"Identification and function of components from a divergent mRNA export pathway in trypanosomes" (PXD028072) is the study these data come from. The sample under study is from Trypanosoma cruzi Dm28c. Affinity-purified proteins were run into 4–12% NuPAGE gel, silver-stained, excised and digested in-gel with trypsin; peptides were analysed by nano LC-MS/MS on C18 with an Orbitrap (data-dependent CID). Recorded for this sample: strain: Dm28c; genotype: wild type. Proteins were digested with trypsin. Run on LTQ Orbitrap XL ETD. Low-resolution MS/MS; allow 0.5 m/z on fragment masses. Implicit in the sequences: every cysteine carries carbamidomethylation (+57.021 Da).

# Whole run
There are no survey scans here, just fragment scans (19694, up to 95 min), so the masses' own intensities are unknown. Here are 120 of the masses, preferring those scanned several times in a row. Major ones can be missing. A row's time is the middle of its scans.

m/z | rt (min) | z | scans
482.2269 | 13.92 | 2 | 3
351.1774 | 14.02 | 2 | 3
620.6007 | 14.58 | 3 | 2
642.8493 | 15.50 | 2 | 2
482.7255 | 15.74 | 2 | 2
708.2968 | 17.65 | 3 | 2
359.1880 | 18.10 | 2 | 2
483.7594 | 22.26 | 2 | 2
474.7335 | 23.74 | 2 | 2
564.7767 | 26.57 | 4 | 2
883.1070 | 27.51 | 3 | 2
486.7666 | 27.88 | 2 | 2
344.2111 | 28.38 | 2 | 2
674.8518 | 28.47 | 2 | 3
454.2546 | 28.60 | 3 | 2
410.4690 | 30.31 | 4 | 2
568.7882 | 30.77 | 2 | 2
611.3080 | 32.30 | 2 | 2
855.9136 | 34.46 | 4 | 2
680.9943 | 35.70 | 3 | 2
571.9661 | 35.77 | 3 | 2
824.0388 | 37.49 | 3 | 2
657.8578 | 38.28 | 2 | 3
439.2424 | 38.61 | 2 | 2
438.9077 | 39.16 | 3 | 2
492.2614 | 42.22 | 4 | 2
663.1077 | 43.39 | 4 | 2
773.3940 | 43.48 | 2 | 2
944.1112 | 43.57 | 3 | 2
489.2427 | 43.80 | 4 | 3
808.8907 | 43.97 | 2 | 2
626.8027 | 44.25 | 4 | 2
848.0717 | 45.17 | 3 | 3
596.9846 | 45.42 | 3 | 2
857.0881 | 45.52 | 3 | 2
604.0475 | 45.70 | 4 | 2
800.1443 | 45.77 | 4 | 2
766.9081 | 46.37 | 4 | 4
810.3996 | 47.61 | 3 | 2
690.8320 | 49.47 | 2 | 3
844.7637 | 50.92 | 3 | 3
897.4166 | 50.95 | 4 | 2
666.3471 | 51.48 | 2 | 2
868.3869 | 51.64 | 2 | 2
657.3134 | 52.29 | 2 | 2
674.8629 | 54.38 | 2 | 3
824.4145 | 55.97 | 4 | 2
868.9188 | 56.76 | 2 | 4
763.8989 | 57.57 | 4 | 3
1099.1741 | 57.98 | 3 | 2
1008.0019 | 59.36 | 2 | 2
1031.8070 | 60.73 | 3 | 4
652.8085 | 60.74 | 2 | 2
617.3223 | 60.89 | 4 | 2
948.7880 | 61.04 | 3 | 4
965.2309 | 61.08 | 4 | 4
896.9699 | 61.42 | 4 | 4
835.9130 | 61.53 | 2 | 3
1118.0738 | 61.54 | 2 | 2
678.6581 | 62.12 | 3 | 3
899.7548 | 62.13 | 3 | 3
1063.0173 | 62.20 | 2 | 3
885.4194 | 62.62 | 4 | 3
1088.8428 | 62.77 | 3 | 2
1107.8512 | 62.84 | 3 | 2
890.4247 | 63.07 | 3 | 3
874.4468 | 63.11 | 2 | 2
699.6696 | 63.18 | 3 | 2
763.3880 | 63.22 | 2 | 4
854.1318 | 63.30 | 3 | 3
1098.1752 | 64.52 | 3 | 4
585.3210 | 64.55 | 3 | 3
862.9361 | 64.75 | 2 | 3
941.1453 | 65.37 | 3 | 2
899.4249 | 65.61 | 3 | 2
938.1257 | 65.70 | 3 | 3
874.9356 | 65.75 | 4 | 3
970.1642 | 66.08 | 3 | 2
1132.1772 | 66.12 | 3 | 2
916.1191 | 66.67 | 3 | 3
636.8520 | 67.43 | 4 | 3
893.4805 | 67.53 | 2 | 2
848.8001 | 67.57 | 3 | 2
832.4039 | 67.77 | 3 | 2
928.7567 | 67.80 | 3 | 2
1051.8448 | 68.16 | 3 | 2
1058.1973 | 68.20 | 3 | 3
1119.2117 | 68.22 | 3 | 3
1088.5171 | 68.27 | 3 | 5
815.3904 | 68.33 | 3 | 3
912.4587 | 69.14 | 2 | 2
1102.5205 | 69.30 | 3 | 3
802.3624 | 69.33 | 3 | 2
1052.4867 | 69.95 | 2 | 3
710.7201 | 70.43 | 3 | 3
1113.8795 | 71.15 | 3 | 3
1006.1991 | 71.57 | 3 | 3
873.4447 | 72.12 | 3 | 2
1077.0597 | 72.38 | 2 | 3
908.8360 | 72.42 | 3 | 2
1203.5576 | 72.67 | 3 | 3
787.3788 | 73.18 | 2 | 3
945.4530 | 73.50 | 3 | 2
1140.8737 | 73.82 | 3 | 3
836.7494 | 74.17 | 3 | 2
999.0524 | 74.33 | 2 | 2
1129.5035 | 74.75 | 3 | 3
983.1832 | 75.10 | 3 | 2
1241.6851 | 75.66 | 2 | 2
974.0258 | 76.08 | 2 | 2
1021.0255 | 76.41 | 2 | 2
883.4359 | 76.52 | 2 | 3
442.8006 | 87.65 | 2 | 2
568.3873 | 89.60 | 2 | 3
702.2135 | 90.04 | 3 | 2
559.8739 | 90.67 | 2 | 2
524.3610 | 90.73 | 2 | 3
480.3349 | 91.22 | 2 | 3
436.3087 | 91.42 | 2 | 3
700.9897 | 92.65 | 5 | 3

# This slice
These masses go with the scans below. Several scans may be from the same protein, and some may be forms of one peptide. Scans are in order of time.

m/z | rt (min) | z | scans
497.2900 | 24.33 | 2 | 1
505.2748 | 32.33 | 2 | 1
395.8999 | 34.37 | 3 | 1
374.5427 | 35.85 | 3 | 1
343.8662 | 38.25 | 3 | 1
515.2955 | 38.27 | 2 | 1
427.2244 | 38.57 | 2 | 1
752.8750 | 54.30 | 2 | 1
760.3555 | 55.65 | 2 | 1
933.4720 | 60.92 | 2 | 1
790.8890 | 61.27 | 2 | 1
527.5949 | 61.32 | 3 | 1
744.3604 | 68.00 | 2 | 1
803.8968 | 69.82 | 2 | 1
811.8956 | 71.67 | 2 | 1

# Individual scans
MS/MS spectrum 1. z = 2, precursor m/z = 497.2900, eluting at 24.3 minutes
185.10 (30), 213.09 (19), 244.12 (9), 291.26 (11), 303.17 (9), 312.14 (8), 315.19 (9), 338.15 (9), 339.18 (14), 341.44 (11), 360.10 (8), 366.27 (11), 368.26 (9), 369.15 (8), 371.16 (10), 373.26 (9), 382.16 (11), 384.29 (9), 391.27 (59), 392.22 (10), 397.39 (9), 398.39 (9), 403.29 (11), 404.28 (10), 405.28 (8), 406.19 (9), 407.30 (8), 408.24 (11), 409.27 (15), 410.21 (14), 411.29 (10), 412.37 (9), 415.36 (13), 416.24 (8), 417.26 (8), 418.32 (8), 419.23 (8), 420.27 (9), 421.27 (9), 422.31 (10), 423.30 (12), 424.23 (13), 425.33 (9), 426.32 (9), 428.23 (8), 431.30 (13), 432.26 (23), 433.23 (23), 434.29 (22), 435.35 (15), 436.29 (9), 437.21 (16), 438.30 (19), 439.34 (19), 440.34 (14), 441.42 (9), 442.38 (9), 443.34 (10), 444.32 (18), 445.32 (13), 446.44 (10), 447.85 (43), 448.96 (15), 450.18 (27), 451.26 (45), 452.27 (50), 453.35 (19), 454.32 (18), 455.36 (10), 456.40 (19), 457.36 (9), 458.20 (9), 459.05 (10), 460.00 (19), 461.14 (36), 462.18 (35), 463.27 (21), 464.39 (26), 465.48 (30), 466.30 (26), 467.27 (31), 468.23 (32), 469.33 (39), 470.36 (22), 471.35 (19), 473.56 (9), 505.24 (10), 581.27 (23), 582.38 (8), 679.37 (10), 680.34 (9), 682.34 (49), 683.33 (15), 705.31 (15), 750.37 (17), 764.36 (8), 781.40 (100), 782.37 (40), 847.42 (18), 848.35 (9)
Proposed peptides:
1) VIVTHEAPK	almost certain, 99%
From: 3-methyl-2-oxobutanoate dehydrogenase (2-methylpropanoyl-transferring) (TCDM_03721, V5BIR9)
What each peak is: 781.40 = y7; 391.27 = y7 2+; 682.34 = y6; 447.85 = y8 2+; 782.37 = y7 iso1; 185.10 = a2; 581.27 = y5; 213.09 = b2; 847.42 = b8; 444.32 = y4; 750.37 = b7; 683.33 = y6 iso1; 679.37 = b6; 848.35 = b8 iso1; 315.19 = y3; 244.12 = y2; 582.38 = y5 iso1; 312.14 = b3; 764.36 = y7-NH3

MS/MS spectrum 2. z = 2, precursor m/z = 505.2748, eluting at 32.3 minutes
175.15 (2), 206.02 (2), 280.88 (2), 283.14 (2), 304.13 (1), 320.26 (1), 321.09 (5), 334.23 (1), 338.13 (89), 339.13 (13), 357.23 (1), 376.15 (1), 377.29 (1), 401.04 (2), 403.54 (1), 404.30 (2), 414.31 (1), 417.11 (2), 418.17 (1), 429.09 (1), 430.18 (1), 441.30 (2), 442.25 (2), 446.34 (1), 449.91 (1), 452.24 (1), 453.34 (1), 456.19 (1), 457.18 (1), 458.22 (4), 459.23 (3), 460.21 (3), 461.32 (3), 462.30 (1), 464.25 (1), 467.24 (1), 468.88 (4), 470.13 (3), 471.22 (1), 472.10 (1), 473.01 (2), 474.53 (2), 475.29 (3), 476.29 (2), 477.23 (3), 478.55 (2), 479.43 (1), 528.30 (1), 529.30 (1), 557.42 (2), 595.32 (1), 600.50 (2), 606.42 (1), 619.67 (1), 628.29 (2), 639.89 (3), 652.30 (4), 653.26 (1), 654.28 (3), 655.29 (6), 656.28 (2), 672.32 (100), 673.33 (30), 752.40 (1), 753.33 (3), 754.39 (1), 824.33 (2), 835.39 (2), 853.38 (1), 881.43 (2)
Proposed peptides:
1) RVSLTDYR	almost certain, 99%
From: 40S ribosomal protein S6 (TCDM_07959, V5B8X2)
What each peak is: 672.32 = b6; 338.13 = y2; 673.33 = b6 iso1; 655.29 = b6-NH3; 321.09 = y2-NH3; 654.28 = b6-H2O; 175.15 = y1; 656.28 = b6-NH3 iso1

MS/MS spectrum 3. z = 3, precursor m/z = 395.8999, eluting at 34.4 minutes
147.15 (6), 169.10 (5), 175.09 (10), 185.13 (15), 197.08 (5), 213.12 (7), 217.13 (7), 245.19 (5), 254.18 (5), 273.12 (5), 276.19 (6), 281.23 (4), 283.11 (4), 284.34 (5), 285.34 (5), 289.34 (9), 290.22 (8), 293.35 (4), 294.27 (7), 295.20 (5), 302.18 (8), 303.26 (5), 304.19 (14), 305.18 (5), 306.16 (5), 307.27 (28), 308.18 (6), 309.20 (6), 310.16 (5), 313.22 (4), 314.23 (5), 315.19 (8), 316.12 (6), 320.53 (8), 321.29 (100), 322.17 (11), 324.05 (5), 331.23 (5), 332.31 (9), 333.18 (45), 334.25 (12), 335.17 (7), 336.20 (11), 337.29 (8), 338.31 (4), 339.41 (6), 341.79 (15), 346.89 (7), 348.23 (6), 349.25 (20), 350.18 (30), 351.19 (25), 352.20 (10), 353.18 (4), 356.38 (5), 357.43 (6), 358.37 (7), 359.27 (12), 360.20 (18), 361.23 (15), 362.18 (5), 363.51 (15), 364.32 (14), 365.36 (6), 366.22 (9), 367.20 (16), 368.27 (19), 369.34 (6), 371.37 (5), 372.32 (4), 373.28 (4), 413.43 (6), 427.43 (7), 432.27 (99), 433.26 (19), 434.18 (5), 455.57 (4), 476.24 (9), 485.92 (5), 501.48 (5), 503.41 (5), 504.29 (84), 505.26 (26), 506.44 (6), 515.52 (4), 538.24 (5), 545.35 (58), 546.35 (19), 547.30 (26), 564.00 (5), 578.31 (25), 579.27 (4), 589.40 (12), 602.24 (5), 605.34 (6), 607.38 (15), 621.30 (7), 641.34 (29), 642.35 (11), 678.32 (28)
Proposed peptides:
1) RAYLHLVGTR	almost certain, 99%
From: 40S ribosomal protein S6 (TCDM_07959, V5B8X2)
What each peak is: 321.29 = b5 2+; 432.27 = y4; 504.29 = b4; 545.35 = y5; 333.18 = y3; 641.34 = b5; 505.26 = b4 iso1; 546.35 = y5 iso1; 433.26 = y4 iso1; 341.79 = y6 2+; 642.35 = b5 iso1; 175.09 = y1; 276.19 = y2

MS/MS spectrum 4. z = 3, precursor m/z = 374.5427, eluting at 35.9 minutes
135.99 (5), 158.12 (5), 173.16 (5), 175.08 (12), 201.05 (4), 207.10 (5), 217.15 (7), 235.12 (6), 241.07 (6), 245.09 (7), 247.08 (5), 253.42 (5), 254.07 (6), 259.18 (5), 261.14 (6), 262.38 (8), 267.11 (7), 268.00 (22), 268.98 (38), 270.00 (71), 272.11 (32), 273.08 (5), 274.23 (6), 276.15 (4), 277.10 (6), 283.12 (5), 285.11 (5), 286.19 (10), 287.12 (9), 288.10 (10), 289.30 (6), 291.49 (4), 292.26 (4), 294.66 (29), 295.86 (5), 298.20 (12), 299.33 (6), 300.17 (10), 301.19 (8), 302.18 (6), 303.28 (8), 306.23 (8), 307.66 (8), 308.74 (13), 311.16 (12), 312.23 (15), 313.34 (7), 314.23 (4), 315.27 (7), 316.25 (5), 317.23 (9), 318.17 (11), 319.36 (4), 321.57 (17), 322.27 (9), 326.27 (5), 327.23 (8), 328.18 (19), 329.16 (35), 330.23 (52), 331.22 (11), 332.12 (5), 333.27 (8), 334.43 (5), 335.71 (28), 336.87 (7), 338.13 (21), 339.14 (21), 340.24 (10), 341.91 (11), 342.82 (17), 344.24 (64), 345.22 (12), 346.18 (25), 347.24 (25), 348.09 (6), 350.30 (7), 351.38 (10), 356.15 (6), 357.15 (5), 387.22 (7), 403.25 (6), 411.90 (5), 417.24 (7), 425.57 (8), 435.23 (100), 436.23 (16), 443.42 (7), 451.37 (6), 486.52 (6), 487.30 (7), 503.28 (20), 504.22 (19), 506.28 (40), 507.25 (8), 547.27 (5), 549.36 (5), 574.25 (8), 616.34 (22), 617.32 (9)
Proposed peptides:
1) M(ox)KLNIAYPR	almost certain, 99%
From: 40S ribosomal protein S6 (TCDM_07959, V5B8X2)
What each peak is: 435.23 = y3; 344.24 = b6 2+; 506.28 = y4; 272.11 = y2; 616.34 = b5; 503.28 = b4; 436.23 = y3 iso1; 308.74 = b5 2+; 175.08 = y1; 617.32 = b5 iso1; 507.25 = y4 iso1; 276.15 = b2

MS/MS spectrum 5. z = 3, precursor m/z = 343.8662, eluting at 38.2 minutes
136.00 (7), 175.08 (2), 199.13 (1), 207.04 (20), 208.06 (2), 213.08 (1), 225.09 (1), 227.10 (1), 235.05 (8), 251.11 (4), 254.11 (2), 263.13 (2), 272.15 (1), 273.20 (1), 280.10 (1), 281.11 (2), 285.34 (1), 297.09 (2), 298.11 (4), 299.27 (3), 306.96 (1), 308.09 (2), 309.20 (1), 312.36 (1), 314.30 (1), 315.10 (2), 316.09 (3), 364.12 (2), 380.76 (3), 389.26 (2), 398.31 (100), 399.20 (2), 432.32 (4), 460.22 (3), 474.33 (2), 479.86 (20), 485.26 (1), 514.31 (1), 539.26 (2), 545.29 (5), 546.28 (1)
Proposed peptides:
1) AYLHLVGTR	almost certain, 99%
From: 40S ribosomal protein S6 (TCDM_07959, V5B8X2)
What each peak is: 398.31 = y7 2+; 479.86 = y8 2+; 207.04 = a2; 235.05 = b2; 136.00 = imm(Y); 545.29 = y5; 432.32 = y4; 316.09 = y3-NH3; 315.10 = y3-H2O; 546.28 = y5 iso1

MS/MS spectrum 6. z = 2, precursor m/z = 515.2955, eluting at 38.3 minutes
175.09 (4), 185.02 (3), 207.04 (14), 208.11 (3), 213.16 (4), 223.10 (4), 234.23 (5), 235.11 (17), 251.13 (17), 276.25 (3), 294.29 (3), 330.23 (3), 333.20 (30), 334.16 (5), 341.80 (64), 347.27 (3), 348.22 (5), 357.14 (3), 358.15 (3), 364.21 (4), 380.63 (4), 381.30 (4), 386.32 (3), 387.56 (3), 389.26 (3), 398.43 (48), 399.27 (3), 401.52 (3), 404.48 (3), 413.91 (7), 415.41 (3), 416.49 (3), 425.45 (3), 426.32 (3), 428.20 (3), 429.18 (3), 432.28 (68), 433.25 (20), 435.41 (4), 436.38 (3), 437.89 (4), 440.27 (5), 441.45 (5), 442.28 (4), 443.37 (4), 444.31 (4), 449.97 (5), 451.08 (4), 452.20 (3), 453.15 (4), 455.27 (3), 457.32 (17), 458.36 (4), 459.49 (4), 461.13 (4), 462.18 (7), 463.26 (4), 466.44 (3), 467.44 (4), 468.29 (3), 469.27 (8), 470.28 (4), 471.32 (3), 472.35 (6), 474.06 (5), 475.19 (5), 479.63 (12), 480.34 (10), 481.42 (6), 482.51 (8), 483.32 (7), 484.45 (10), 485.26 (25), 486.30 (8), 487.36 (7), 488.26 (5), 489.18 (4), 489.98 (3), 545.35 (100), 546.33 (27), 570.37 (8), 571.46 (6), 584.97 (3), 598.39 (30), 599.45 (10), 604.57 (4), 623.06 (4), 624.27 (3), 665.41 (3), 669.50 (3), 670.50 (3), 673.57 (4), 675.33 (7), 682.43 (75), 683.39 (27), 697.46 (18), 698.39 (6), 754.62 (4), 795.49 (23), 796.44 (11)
Same neutral mass as scan 5, in a different charge state and at about the same time. The peaks in common include scan 5's b2, y4, y5 and y7 2+.
Proposed peptides:
1) AYLHLVGTR	almost certain, 99%
From: 40S ribosomal protein S6 (TCDM_07959, V5B8X2)
What each peak is: 545.35 = y5; 682.43 = y6; 432.28 = y4; 341.80 = y6 2+; 398.43 = y7 2+; 598.39 = b5; 333.20 = y3; 546.33 = y5 iso1; 683.39 = y6 iso1; 485.26 = b4; 795.49 = y7; 433.25 = y4 iso1; 697.46 = b6; 235.11 = b2; 207.04 = a2; 796.44 = y7 iso1; 599.45 = b5 iso1; 570.37 = a5; 486.30 = b4 iso1; 698.39 = b6 iso1; 348.22 = b3; 175.09 = y1; 276.25 = y2; 330.23 = b3-H2O; 665.41 = y6-NH3

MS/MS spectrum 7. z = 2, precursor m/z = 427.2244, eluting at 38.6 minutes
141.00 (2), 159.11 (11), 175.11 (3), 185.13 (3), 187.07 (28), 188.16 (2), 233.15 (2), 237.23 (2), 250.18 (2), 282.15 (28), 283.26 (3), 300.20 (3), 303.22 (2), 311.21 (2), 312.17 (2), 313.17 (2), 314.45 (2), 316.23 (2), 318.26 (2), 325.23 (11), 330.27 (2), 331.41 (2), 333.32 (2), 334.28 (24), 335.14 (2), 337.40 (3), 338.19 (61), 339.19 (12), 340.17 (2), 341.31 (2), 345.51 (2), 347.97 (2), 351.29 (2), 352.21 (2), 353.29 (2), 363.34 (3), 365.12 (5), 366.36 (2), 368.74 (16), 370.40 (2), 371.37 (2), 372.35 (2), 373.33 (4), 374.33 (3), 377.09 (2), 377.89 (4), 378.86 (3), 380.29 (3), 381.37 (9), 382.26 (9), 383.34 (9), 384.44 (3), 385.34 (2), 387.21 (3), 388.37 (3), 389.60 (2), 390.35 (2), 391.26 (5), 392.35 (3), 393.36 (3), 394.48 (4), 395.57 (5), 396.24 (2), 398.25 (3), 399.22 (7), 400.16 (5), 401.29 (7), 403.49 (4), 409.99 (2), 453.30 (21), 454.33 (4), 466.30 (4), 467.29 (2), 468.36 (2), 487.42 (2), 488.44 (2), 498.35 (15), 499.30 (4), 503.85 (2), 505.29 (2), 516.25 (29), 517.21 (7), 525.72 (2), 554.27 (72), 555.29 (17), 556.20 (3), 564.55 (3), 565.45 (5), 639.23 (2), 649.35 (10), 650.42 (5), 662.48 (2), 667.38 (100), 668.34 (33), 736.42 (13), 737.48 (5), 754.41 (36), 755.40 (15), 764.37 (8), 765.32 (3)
Compared with scan 2, the neutral mass is about 156.10 Da lighter. Recurring here: scan 2's y1 and y2. Moved by the same mass: that scan's b6 to 516.25 (b5 here).
Proposed peptides:
1) VSLTDYR	almost certain, 99%
From: 40S ribosomal protein S6 (TCDM_07959, V5B8X2)
What each peak is: 667.38 = y5; 554.27 = y4; 338.19 = y2; 754.41 = y6; 668.34 = y5 iso1; 516.25 = b5; 282.15 = b3-H2O; 187.07 = b2; 334.28 = y5 2+; 453.30 = y3; 555.29 = y4 iso1; 368.74 = y6-H2O 2+; 755.40 = y6 iso1; 498.35 = b5-H2O; 736.42 = y6-H2O; 159.11 = a2; 325.23 = y5-H2O 2+; 649.35 = y5-H2O; 383.34 = b4-H2O; 517.21 = b5 iso1; 401.29 = b4; 737.48 = y6-H2O iso1; 454.33 = y3 iso1; 499.30 = b5-H2O iso1; 175.11 = y1; 384.44 = b4-H2O iso1; 300.20 = b3

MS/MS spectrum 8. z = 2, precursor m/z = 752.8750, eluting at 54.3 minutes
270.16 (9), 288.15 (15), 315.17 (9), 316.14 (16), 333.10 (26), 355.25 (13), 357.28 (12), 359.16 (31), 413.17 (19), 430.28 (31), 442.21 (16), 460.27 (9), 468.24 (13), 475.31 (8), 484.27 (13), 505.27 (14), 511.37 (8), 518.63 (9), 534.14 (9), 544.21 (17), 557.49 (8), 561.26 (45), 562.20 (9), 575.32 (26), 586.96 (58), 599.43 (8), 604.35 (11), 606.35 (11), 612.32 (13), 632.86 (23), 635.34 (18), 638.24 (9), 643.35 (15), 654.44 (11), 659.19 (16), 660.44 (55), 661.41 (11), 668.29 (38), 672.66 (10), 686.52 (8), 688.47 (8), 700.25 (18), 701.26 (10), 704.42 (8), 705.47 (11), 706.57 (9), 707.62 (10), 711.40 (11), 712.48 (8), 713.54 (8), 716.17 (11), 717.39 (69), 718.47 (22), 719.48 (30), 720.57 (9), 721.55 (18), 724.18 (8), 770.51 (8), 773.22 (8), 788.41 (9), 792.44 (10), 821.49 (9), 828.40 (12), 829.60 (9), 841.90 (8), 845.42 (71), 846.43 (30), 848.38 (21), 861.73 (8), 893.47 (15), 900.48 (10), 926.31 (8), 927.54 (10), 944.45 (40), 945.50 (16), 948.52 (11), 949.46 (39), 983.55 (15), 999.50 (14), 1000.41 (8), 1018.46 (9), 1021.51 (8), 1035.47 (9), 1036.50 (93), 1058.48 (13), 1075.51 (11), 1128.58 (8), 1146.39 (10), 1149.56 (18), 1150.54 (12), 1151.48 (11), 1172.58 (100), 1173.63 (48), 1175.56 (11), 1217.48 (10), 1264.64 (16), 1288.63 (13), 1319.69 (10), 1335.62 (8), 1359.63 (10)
Proposed peptides:
1) QGFPMVQGVMAPSR	almost certain, 99%
From: 40S ribosomal protein S6 (TCDM_07959, V5B8X2)
What each peak is: 1172.58 = y11; 845.42 = y8; 717.39 = y7; 586.96 = y11 2+; 660.44 = y6 or y12 2+; 1173.63 = y11 iso1; 561.26 = y5 or b5; 944.45 = y9; 359.16 = y3; 430.28 = y4; 846.43 = y8 iso1; 333.10 = b3; 718.47 = y7 iso1; 413.17 = b4-NH3 or y4-NH3; 544.21 = b5-NH3 or y5-NH3; 316.14 = b3-NH3; 945.50 = y9 iso1; 643.35 = y6-NH3 or b6-NH3; 1058.48 = b10-NH3 or y10-NH3; 828.40 = b8-NH3 or y8-NH3; 1075.51 = y10 or b10; 1319.69 = y12; 1359.63 = y13-NH3; 788.41 = b7; 315.17 = b3-H2O; 1128.58 = b11-H2O

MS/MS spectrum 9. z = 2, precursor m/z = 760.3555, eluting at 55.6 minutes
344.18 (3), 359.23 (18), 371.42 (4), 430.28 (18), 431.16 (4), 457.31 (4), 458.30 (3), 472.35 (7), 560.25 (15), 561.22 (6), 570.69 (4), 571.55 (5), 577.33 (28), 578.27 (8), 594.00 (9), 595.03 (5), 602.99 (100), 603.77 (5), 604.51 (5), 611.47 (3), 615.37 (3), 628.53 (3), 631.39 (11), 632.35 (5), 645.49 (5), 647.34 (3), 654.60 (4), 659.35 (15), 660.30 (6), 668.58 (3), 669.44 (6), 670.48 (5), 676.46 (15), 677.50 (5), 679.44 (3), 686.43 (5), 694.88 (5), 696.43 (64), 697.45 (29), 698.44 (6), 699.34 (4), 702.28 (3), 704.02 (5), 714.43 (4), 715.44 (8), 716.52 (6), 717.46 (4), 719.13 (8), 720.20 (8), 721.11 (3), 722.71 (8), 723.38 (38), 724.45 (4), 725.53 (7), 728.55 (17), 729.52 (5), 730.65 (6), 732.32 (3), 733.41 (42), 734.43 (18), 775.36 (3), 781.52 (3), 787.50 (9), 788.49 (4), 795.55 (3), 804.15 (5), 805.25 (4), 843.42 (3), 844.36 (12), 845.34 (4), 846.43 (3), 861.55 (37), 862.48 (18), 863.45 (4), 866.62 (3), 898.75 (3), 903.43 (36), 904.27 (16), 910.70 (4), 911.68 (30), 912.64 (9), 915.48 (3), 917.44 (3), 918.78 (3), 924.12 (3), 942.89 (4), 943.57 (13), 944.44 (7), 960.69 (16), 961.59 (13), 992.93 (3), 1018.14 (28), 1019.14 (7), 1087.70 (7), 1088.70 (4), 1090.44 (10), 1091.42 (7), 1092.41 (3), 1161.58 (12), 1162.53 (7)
Proposed peptides:
1) (pyro)-QGFPM(ox)VQGVM(ox)APSR	almost certain, 99%
From: 40S ribosomal protein S6 (TCDM_07959, V5B8X2)
What each peak is: 602.99 = y11 2+; 733.41 = y7; 861.55 = y8; 577.33 = y5; 734.43 = y7 iso1; 862.48 = y8 iso1; 430.28 = y4; 359.23 = y3; 960.69 = y9; 560.25 = b5; 659.35 = b6; 676.46 = y6; 943.57 = b9 or y9-NH3; 844.36 = b8; 1161.58 = b11; 631.39 = a6; 1090.44 = b10; 594.00 = y11-H2O 2+; 787.50 = b7; 578.27 = y5 iso1; 715.44 = y7-H2O; 1162.53 = b11 iso1; 1091.42 = b10 iso1; 561.22 = b5 iso1; 660.30 = b6 iso1; 677.50 = y6 iso1; 431.16 = y4 iso1; 845.34 = b8 iso1; 788.49 = b7 iso1

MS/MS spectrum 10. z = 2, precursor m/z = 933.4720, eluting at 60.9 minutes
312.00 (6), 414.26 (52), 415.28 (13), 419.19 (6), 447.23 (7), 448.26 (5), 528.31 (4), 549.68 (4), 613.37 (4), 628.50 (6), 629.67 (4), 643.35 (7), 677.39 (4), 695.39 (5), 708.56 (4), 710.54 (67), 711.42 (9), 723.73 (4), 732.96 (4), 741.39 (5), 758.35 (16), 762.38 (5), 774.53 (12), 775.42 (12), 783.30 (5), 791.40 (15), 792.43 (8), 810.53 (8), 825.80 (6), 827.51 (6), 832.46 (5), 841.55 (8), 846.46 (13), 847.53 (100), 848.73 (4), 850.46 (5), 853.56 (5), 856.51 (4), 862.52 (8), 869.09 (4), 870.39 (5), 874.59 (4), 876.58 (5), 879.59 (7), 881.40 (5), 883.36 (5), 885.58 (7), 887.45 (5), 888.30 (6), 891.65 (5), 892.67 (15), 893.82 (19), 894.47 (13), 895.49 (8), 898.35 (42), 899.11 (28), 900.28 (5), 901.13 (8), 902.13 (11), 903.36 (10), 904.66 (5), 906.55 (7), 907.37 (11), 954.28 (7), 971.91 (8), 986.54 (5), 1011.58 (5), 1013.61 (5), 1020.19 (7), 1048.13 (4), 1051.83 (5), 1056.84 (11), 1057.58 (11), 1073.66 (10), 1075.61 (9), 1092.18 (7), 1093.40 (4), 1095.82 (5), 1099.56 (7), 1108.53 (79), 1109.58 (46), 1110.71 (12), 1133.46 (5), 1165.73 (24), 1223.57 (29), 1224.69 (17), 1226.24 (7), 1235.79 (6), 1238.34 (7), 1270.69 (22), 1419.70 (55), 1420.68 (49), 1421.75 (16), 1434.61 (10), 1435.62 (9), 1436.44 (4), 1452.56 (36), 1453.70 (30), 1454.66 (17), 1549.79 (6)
Proposed peptides:
1) SMVEPVDPGYYTIPLGK	almost certain, 99%
From: 3-methyl-2-oxobutanoate dehydrogenase (2-methylpropanoyl-transferring) (TCDM_03721, V5BIR9)
What each peak is: 1108.53 = y10; 710.54 = y13 2+; 1419.70 = y13; 414.26 = y4; 1420.68 = y13 iso1; 1109.58 = y10 iso1; 1452.56 = b13; 1453.70 = b13 iso1; 1223.57 = y11; 1224.69 = y11 iso1; 758.35 = b7; 791.40 = y7; 415.28 = y4 iso1; 1434.61 = b13-H2O; 1435.62 = b13-H2O iso1; 792.43 = y7 iso1; 1238.34 = b11; 643.35 = b6; 447.23 = b4; 1549.79 = b14; 628.50 = y6; 419.19 = a4; 1011.58 = y9

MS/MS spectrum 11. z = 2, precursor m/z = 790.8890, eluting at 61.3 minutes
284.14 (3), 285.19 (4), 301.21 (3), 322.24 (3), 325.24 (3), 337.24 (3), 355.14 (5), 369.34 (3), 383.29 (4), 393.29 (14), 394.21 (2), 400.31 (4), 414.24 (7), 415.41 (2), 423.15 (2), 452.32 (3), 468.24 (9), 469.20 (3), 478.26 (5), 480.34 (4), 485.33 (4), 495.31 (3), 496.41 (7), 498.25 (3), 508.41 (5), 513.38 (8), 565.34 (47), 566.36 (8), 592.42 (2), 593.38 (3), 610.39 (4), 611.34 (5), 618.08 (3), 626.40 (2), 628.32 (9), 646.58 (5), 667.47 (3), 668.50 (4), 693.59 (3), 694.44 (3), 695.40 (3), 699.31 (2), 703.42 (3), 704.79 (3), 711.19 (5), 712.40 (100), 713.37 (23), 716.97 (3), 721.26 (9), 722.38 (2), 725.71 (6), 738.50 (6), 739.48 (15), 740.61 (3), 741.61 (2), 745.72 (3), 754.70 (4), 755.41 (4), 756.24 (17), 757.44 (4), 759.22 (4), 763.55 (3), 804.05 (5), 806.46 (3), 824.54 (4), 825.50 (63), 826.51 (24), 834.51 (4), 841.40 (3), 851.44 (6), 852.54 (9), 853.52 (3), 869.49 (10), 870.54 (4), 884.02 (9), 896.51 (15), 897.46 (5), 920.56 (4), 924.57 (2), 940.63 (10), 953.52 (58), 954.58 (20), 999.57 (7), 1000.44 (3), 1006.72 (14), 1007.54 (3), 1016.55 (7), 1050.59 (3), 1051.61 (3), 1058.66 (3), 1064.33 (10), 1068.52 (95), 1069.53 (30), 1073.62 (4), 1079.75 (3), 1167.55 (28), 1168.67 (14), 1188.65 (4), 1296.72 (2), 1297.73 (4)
Proposed peptides:
1) LGNEVDGAIFGDAFR	almost certain, 99%
From: 40S ribosomal protein S6 (TCDM_07959, V5B8X2)
What each peak is: 712.40 = y6; 1068.52 = y10; 825.50 = y7; 953.52 = y9; 565.34 = y5; 1069.53 = y10 iso1; 1167.55 = y11; 826.51 = y7 iso1; 713.37 = y6 iso1; 954.58 = y9 iso1; 739.48 = b8-NH3; 896.51 = y8; 393.29 = y3; 1168.67 = y11 iso1; 869.49 = b9; 852.54 = b9-NH3; 468.24 = y9-H2O 2+; 628.32 = b6; 513.38 = b5; 566.36 = y5 iso1; 999.57 = b10-NH3; 1016.55 = b10; 414.24 = b4; 851.44 = b9-H2O; 897.46 = y8 iso1; 611.34 = b6-NH3; 508.41 = y4; 870.54 = b9 iso1; 610.39 = b6-H2O; 1188.65 = b12; 485.33 = a5; 1073.62 = b11; 285.19 = b3; 322.24 = y2; 1000.44 = b10-NH3 iso1; 853.52 = b9-NH3 iso1; 740.61 = b8-NH3 iso1; 1050.59 = y10-H2O; 695.40 = y6-NH3; 495.31 = b5-H2O; 394.21 = y3 iso1; 1296.72 = y12; 415.41 = b4 iso1

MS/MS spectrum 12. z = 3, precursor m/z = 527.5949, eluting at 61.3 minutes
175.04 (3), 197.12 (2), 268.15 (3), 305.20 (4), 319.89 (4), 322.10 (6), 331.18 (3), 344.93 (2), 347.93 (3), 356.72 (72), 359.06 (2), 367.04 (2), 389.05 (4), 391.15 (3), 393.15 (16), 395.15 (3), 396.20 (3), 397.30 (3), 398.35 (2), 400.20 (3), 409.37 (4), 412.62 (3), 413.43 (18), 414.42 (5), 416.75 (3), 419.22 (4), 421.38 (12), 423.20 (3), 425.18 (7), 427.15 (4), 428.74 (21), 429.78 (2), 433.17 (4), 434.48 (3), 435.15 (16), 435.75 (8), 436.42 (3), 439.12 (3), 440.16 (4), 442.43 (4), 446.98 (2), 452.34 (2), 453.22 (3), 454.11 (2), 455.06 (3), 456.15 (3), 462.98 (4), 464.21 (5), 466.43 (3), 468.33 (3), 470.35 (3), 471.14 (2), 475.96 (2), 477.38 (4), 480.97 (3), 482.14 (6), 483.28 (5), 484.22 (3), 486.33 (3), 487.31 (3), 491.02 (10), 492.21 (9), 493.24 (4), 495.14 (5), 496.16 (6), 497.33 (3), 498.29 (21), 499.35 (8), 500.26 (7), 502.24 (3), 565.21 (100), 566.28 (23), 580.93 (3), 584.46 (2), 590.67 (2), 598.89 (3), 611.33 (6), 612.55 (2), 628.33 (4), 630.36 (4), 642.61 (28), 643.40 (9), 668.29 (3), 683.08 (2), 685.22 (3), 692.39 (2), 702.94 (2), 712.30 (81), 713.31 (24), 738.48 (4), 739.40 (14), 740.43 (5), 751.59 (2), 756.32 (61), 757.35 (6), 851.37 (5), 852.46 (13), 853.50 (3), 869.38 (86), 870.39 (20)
The same neutral mass as scan 11, in a different charge state and at about the same time. Shared peaks include that scan's b6, b9, y2, y3, y5 and y6.
Proposed peptides:
1) LGNEVDGAIFGDAFR	almost certain, 99%
From: 40S ribosomal protein S6 (TCDM_07959, V5B8X2)
What each peak is: 565.21 = y5; 869.38 = b9; 712.30 = y6; 356.72 = y6 2+; 756.32 = b8; 713.31 = y6 iso1; 566.28 = y5 iso1; 870.39 = b9 iso1; 413.43 = y7 2+; 435.15 = b9 2+; 393.15 = y3; 757.35 = b8 iso1; 322.10 = y2; 628.33 = b6; 685.22 = b7; 175.04 = y1

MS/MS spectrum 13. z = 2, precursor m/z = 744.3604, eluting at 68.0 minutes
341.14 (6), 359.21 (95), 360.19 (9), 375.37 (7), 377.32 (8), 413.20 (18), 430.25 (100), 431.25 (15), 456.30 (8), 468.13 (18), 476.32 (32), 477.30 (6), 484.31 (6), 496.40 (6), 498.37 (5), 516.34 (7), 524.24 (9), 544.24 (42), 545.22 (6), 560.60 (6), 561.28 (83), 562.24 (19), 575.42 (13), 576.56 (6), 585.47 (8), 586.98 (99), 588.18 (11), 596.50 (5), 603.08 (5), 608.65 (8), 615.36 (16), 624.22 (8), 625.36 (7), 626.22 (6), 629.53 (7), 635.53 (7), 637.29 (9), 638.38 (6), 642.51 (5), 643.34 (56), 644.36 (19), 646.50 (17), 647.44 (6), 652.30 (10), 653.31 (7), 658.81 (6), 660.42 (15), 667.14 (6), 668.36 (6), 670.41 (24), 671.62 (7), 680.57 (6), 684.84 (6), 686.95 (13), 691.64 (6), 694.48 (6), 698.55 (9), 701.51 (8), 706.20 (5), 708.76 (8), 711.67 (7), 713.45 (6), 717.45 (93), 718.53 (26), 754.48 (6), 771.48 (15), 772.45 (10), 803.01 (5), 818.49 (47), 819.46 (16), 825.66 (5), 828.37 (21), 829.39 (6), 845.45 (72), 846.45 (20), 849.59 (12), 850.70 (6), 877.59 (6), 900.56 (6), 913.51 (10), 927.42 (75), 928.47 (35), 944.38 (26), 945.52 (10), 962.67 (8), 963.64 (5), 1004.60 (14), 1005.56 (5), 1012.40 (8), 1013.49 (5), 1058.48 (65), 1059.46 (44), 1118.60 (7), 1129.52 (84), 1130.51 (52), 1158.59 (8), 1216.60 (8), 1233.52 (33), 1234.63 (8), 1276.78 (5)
Compared with scan 8, the neutral mass is about 17.03 Da lighter. Shared peaks include that scan's y3, y4, y7, y8, y9 and y11 2+. Moved by the same mass: that scan's b7 to 771.48.
Proposed peptides:
1) (pyro)-QGFPMVQGVMAPSR	almost certain, 99%
From: 40S ribosomal protein S6 (TCDM_07959, V5B8X2)
What each peak is: 430.25 = y4; 586.98 = y11 2+; 359.21 = y3; 717.45 = y7; 1129.52 = b11; 561.28 = y5; 927.42 = b9; 845.45 = y8; 1058.48 = b10; 643.34 = b6; 1130.51 = b11 iso1; 1059.46 = b10 iso1; 544.24 = b5; 928.47 = b9 iso1; 718.53 = y7 iso1; 944.38 = y9; 828.37 = b8; 846.45 = y8 iso1; 644.36 = b6 iso1; 562.24 = y5 iso1; 413.20 = b4; 615.36 = a6; 771.48 = b7; 431.25 = y4 iso1; 660.42 = y6; 772.45 = b7 iso1; 945.52 = y9 iso1; 360.19 = y3 iso1; 545.22 = b5 iso1; 341.14 = y3-H2O; 829.39 = b8 iso1

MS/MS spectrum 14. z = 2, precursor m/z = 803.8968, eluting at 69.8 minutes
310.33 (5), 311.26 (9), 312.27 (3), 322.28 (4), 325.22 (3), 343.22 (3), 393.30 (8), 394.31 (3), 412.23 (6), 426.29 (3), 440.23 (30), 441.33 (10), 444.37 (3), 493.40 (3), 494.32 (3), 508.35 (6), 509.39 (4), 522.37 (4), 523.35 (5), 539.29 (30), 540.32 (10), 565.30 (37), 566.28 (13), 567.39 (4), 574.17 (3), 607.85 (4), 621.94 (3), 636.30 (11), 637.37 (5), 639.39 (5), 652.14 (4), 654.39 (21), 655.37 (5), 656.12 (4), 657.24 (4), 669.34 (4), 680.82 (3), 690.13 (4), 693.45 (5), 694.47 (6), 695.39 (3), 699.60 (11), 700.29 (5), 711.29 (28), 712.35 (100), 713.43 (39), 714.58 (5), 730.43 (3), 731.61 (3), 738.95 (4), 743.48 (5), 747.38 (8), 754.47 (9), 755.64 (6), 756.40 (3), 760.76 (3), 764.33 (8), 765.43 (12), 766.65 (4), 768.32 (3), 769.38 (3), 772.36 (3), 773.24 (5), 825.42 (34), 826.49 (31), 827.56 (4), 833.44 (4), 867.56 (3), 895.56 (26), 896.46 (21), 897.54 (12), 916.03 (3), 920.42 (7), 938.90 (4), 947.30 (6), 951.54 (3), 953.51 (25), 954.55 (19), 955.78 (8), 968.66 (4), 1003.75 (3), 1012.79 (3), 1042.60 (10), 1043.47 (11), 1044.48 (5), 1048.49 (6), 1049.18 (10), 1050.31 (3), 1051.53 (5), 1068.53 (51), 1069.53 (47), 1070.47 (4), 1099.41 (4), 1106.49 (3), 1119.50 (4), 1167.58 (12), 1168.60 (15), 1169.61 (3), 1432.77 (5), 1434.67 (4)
Against scan 11, this peptide measures about 26.02 Da heavier. Recurring here: scan 11's y4, y5, y6, y7, y8, y9, y10 and y11. Shifted by that mass: that scan's b3 to 311.26, b4 to 440.23, b5 to 539.29, b6 to 654.39, b9 to 895.56.
Proposed peptides:
1) (+26)-LGNEVDGAIFGDAFR	more likely than not, 80%
From: 40S ribosomal protein S6 (TCDM_07959, V5B8X2), if the peptide is right
What each peak is: 712.35 = y6; 1068.53 = y10; 713.43 = y6 iso1; 565.30 = y5; 825.42 = y7; 440.23 = b4; 539.29 = b5; 711.29 = b7; 895.56 = b9; 953.51 = y9; 896.46 = y8; 654.39 = b6; 954.55 = y9 iso1; 566.28 = y5 iso1; 897.54 = y8 iso1; 765.43 = b8-NH3; 1167.58 = y11; 636.30 = b6-H2O; 540.32 = b5 iso1; 1042.60 = b10; 441.33 = b4 iso1; 311.26 = b3; 764.33 = b8-H2O; 393.30 = y3; 508.35 = y4; 412.23 = a4; 655.37 = b6 iso1; 1432.77 = b14; 1051.53 = y10-NH3; 322.28 = y2

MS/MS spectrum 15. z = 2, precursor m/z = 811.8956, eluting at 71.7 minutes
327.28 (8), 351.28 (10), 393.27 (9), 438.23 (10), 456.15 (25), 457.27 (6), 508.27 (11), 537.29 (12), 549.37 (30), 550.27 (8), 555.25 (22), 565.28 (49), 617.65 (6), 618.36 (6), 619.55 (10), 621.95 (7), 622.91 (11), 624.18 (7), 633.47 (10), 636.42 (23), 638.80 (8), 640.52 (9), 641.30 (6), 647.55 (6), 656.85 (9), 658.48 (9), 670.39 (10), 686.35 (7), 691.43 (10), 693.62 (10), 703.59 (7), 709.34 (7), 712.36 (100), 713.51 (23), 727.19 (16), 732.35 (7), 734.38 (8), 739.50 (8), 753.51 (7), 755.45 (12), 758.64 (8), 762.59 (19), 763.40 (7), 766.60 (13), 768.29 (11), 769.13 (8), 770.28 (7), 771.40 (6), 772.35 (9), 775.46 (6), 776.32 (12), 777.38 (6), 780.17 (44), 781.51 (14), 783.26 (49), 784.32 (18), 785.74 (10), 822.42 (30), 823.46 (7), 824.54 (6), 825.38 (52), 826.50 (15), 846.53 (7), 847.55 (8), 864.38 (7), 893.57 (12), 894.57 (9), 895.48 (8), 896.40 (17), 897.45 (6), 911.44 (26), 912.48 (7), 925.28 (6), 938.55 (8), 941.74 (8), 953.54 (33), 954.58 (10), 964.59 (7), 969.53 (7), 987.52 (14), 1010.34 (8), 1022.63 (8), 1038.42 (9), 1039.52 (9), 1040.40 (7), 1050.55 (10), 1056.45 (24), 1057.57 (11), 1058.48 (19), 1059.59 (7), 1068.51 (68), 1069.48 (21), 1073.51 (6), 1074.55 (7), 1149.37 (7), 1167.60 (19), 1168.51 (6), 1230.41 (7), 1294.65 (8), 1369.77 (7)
Proposed peptides:
1) (ac)-LGNEVDGAIFGDAFR	about even, 45%
From: 40S ribosomal protein S6 (TCDM_07959, V5B8X2), if the peptide is right
What each peak is: 712.36 = y6; 1068.51 = y10; 825.38 = y7; 565.28 = y5; 953.54 = y9; 911.44 = b9; 456.15 = b4; 713.51 = y6 iso1; 555.25 = b5; 1069.48 = y10 iso1; 1058.48 = b10; 1167.60 = y11; 896.40 = y8; 727.19 = b7; 826.50 = y7 iso1; 537.29 = b5-H2O; 508.27 = y4; 670.39 = b6; 438.23 = b4-H2O; 954.58 = y9 iso1; 393.27 = y3; 734.38 = y14 2+; 327.28 = b3; 709.34 = b7-H2O; 1230.41 = b12; 1059.59 = b10 iso1; 912.48 = b9 iso1; 457.27 = b4 iso1; 1168.51 = y11 iso1; 897.45 = y8 iso1

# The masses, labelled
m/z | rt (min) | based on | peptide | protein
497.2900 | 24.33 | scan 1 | VIVTHEAPK | 3-methyl-2-oxobutanoate dehydrogenase (2-methylpropanoyl-transferring) (V5BIR9)
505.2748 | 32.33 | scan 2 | RVSLTDYR | 40S ribosomal protein S6 (V5B8X2)
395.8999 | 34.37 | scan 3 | RAYLHLVGTR | 40S ribosomal protein S6 (V5B8X2)
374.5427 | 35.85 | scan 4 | M(ox)KLNIAYPR | 40S ribosomal protein S6 (V5B8X2)
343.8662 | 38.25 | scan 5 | AYLHLVGTR | 40S ribosomal protein S6 (V5B8X2)
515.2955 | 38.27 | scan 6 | AYLHLVGTR | 40S ribosomal protein S6 (V5B8X2)
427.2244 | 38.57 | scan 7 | VSLTDYR | 40S ribosomal protein S6 (V5B8X2)
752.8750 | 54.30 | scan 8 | QGFPMVQGVMAPSR | 40S ribosomal protein S6 (V5B8X2)
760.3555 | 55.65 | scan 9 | (pyro)-QGFPM(ox)VQGVM(ox)APSR | 40S ribosomal protein S6 (V5B8X2)
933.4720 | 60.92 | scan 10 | SMVEPVDPGYYTIPLGK | 3-methyl-2-oxobutanoate dehydrogenase (2-methylpropanoyl-transferring) (V5BIR9)
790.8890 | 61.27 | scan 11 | LGNEVDGAIFGDAFR | 40S ribosomal protein S6 (V5B8X2)
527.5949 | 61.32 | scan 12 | LGNEVDGAIFGDAFR | 40S ribosomal protein S6 (V5B8X2)
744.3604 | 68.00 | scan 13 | (pyro)-QGFPMVQGVMAPSR | 40S ribosomal protein S6 (V5B8X2)
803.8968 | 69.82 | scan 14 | (+26)-LGNEVDGAIFGDAFR (uncertain) | 40S ribosomal protein S6 (V5B8X2), if the peptide is right
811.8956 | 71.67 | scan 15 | (ac)-LGNEVDGAIFGDAFR (only a guess) | 40S ribosomal protein S6 (V5B8X2), if the peptide is right

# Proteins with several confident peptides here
- Scans 1 and 10: 2 peptides of 3-methyl-2-oxobutanoate dehydrogenase (2-methylpropanoyl-transferring) (TCDM_03721, V5BIR9). These scans cover residues 224-240 and 302-310 of its 368 residues.
- Scans 2, 3, 4, 5, 6, 7, 8, 9, 11, 12 and 13: 7 peptides of 40S ribosomal protein S6 (TCDM_07959, V5B8X2). These scans cover residues 1-9, 25-47, 60-73 and 210-219 of its 250 residues. Scans 14 and 15 may belong here too.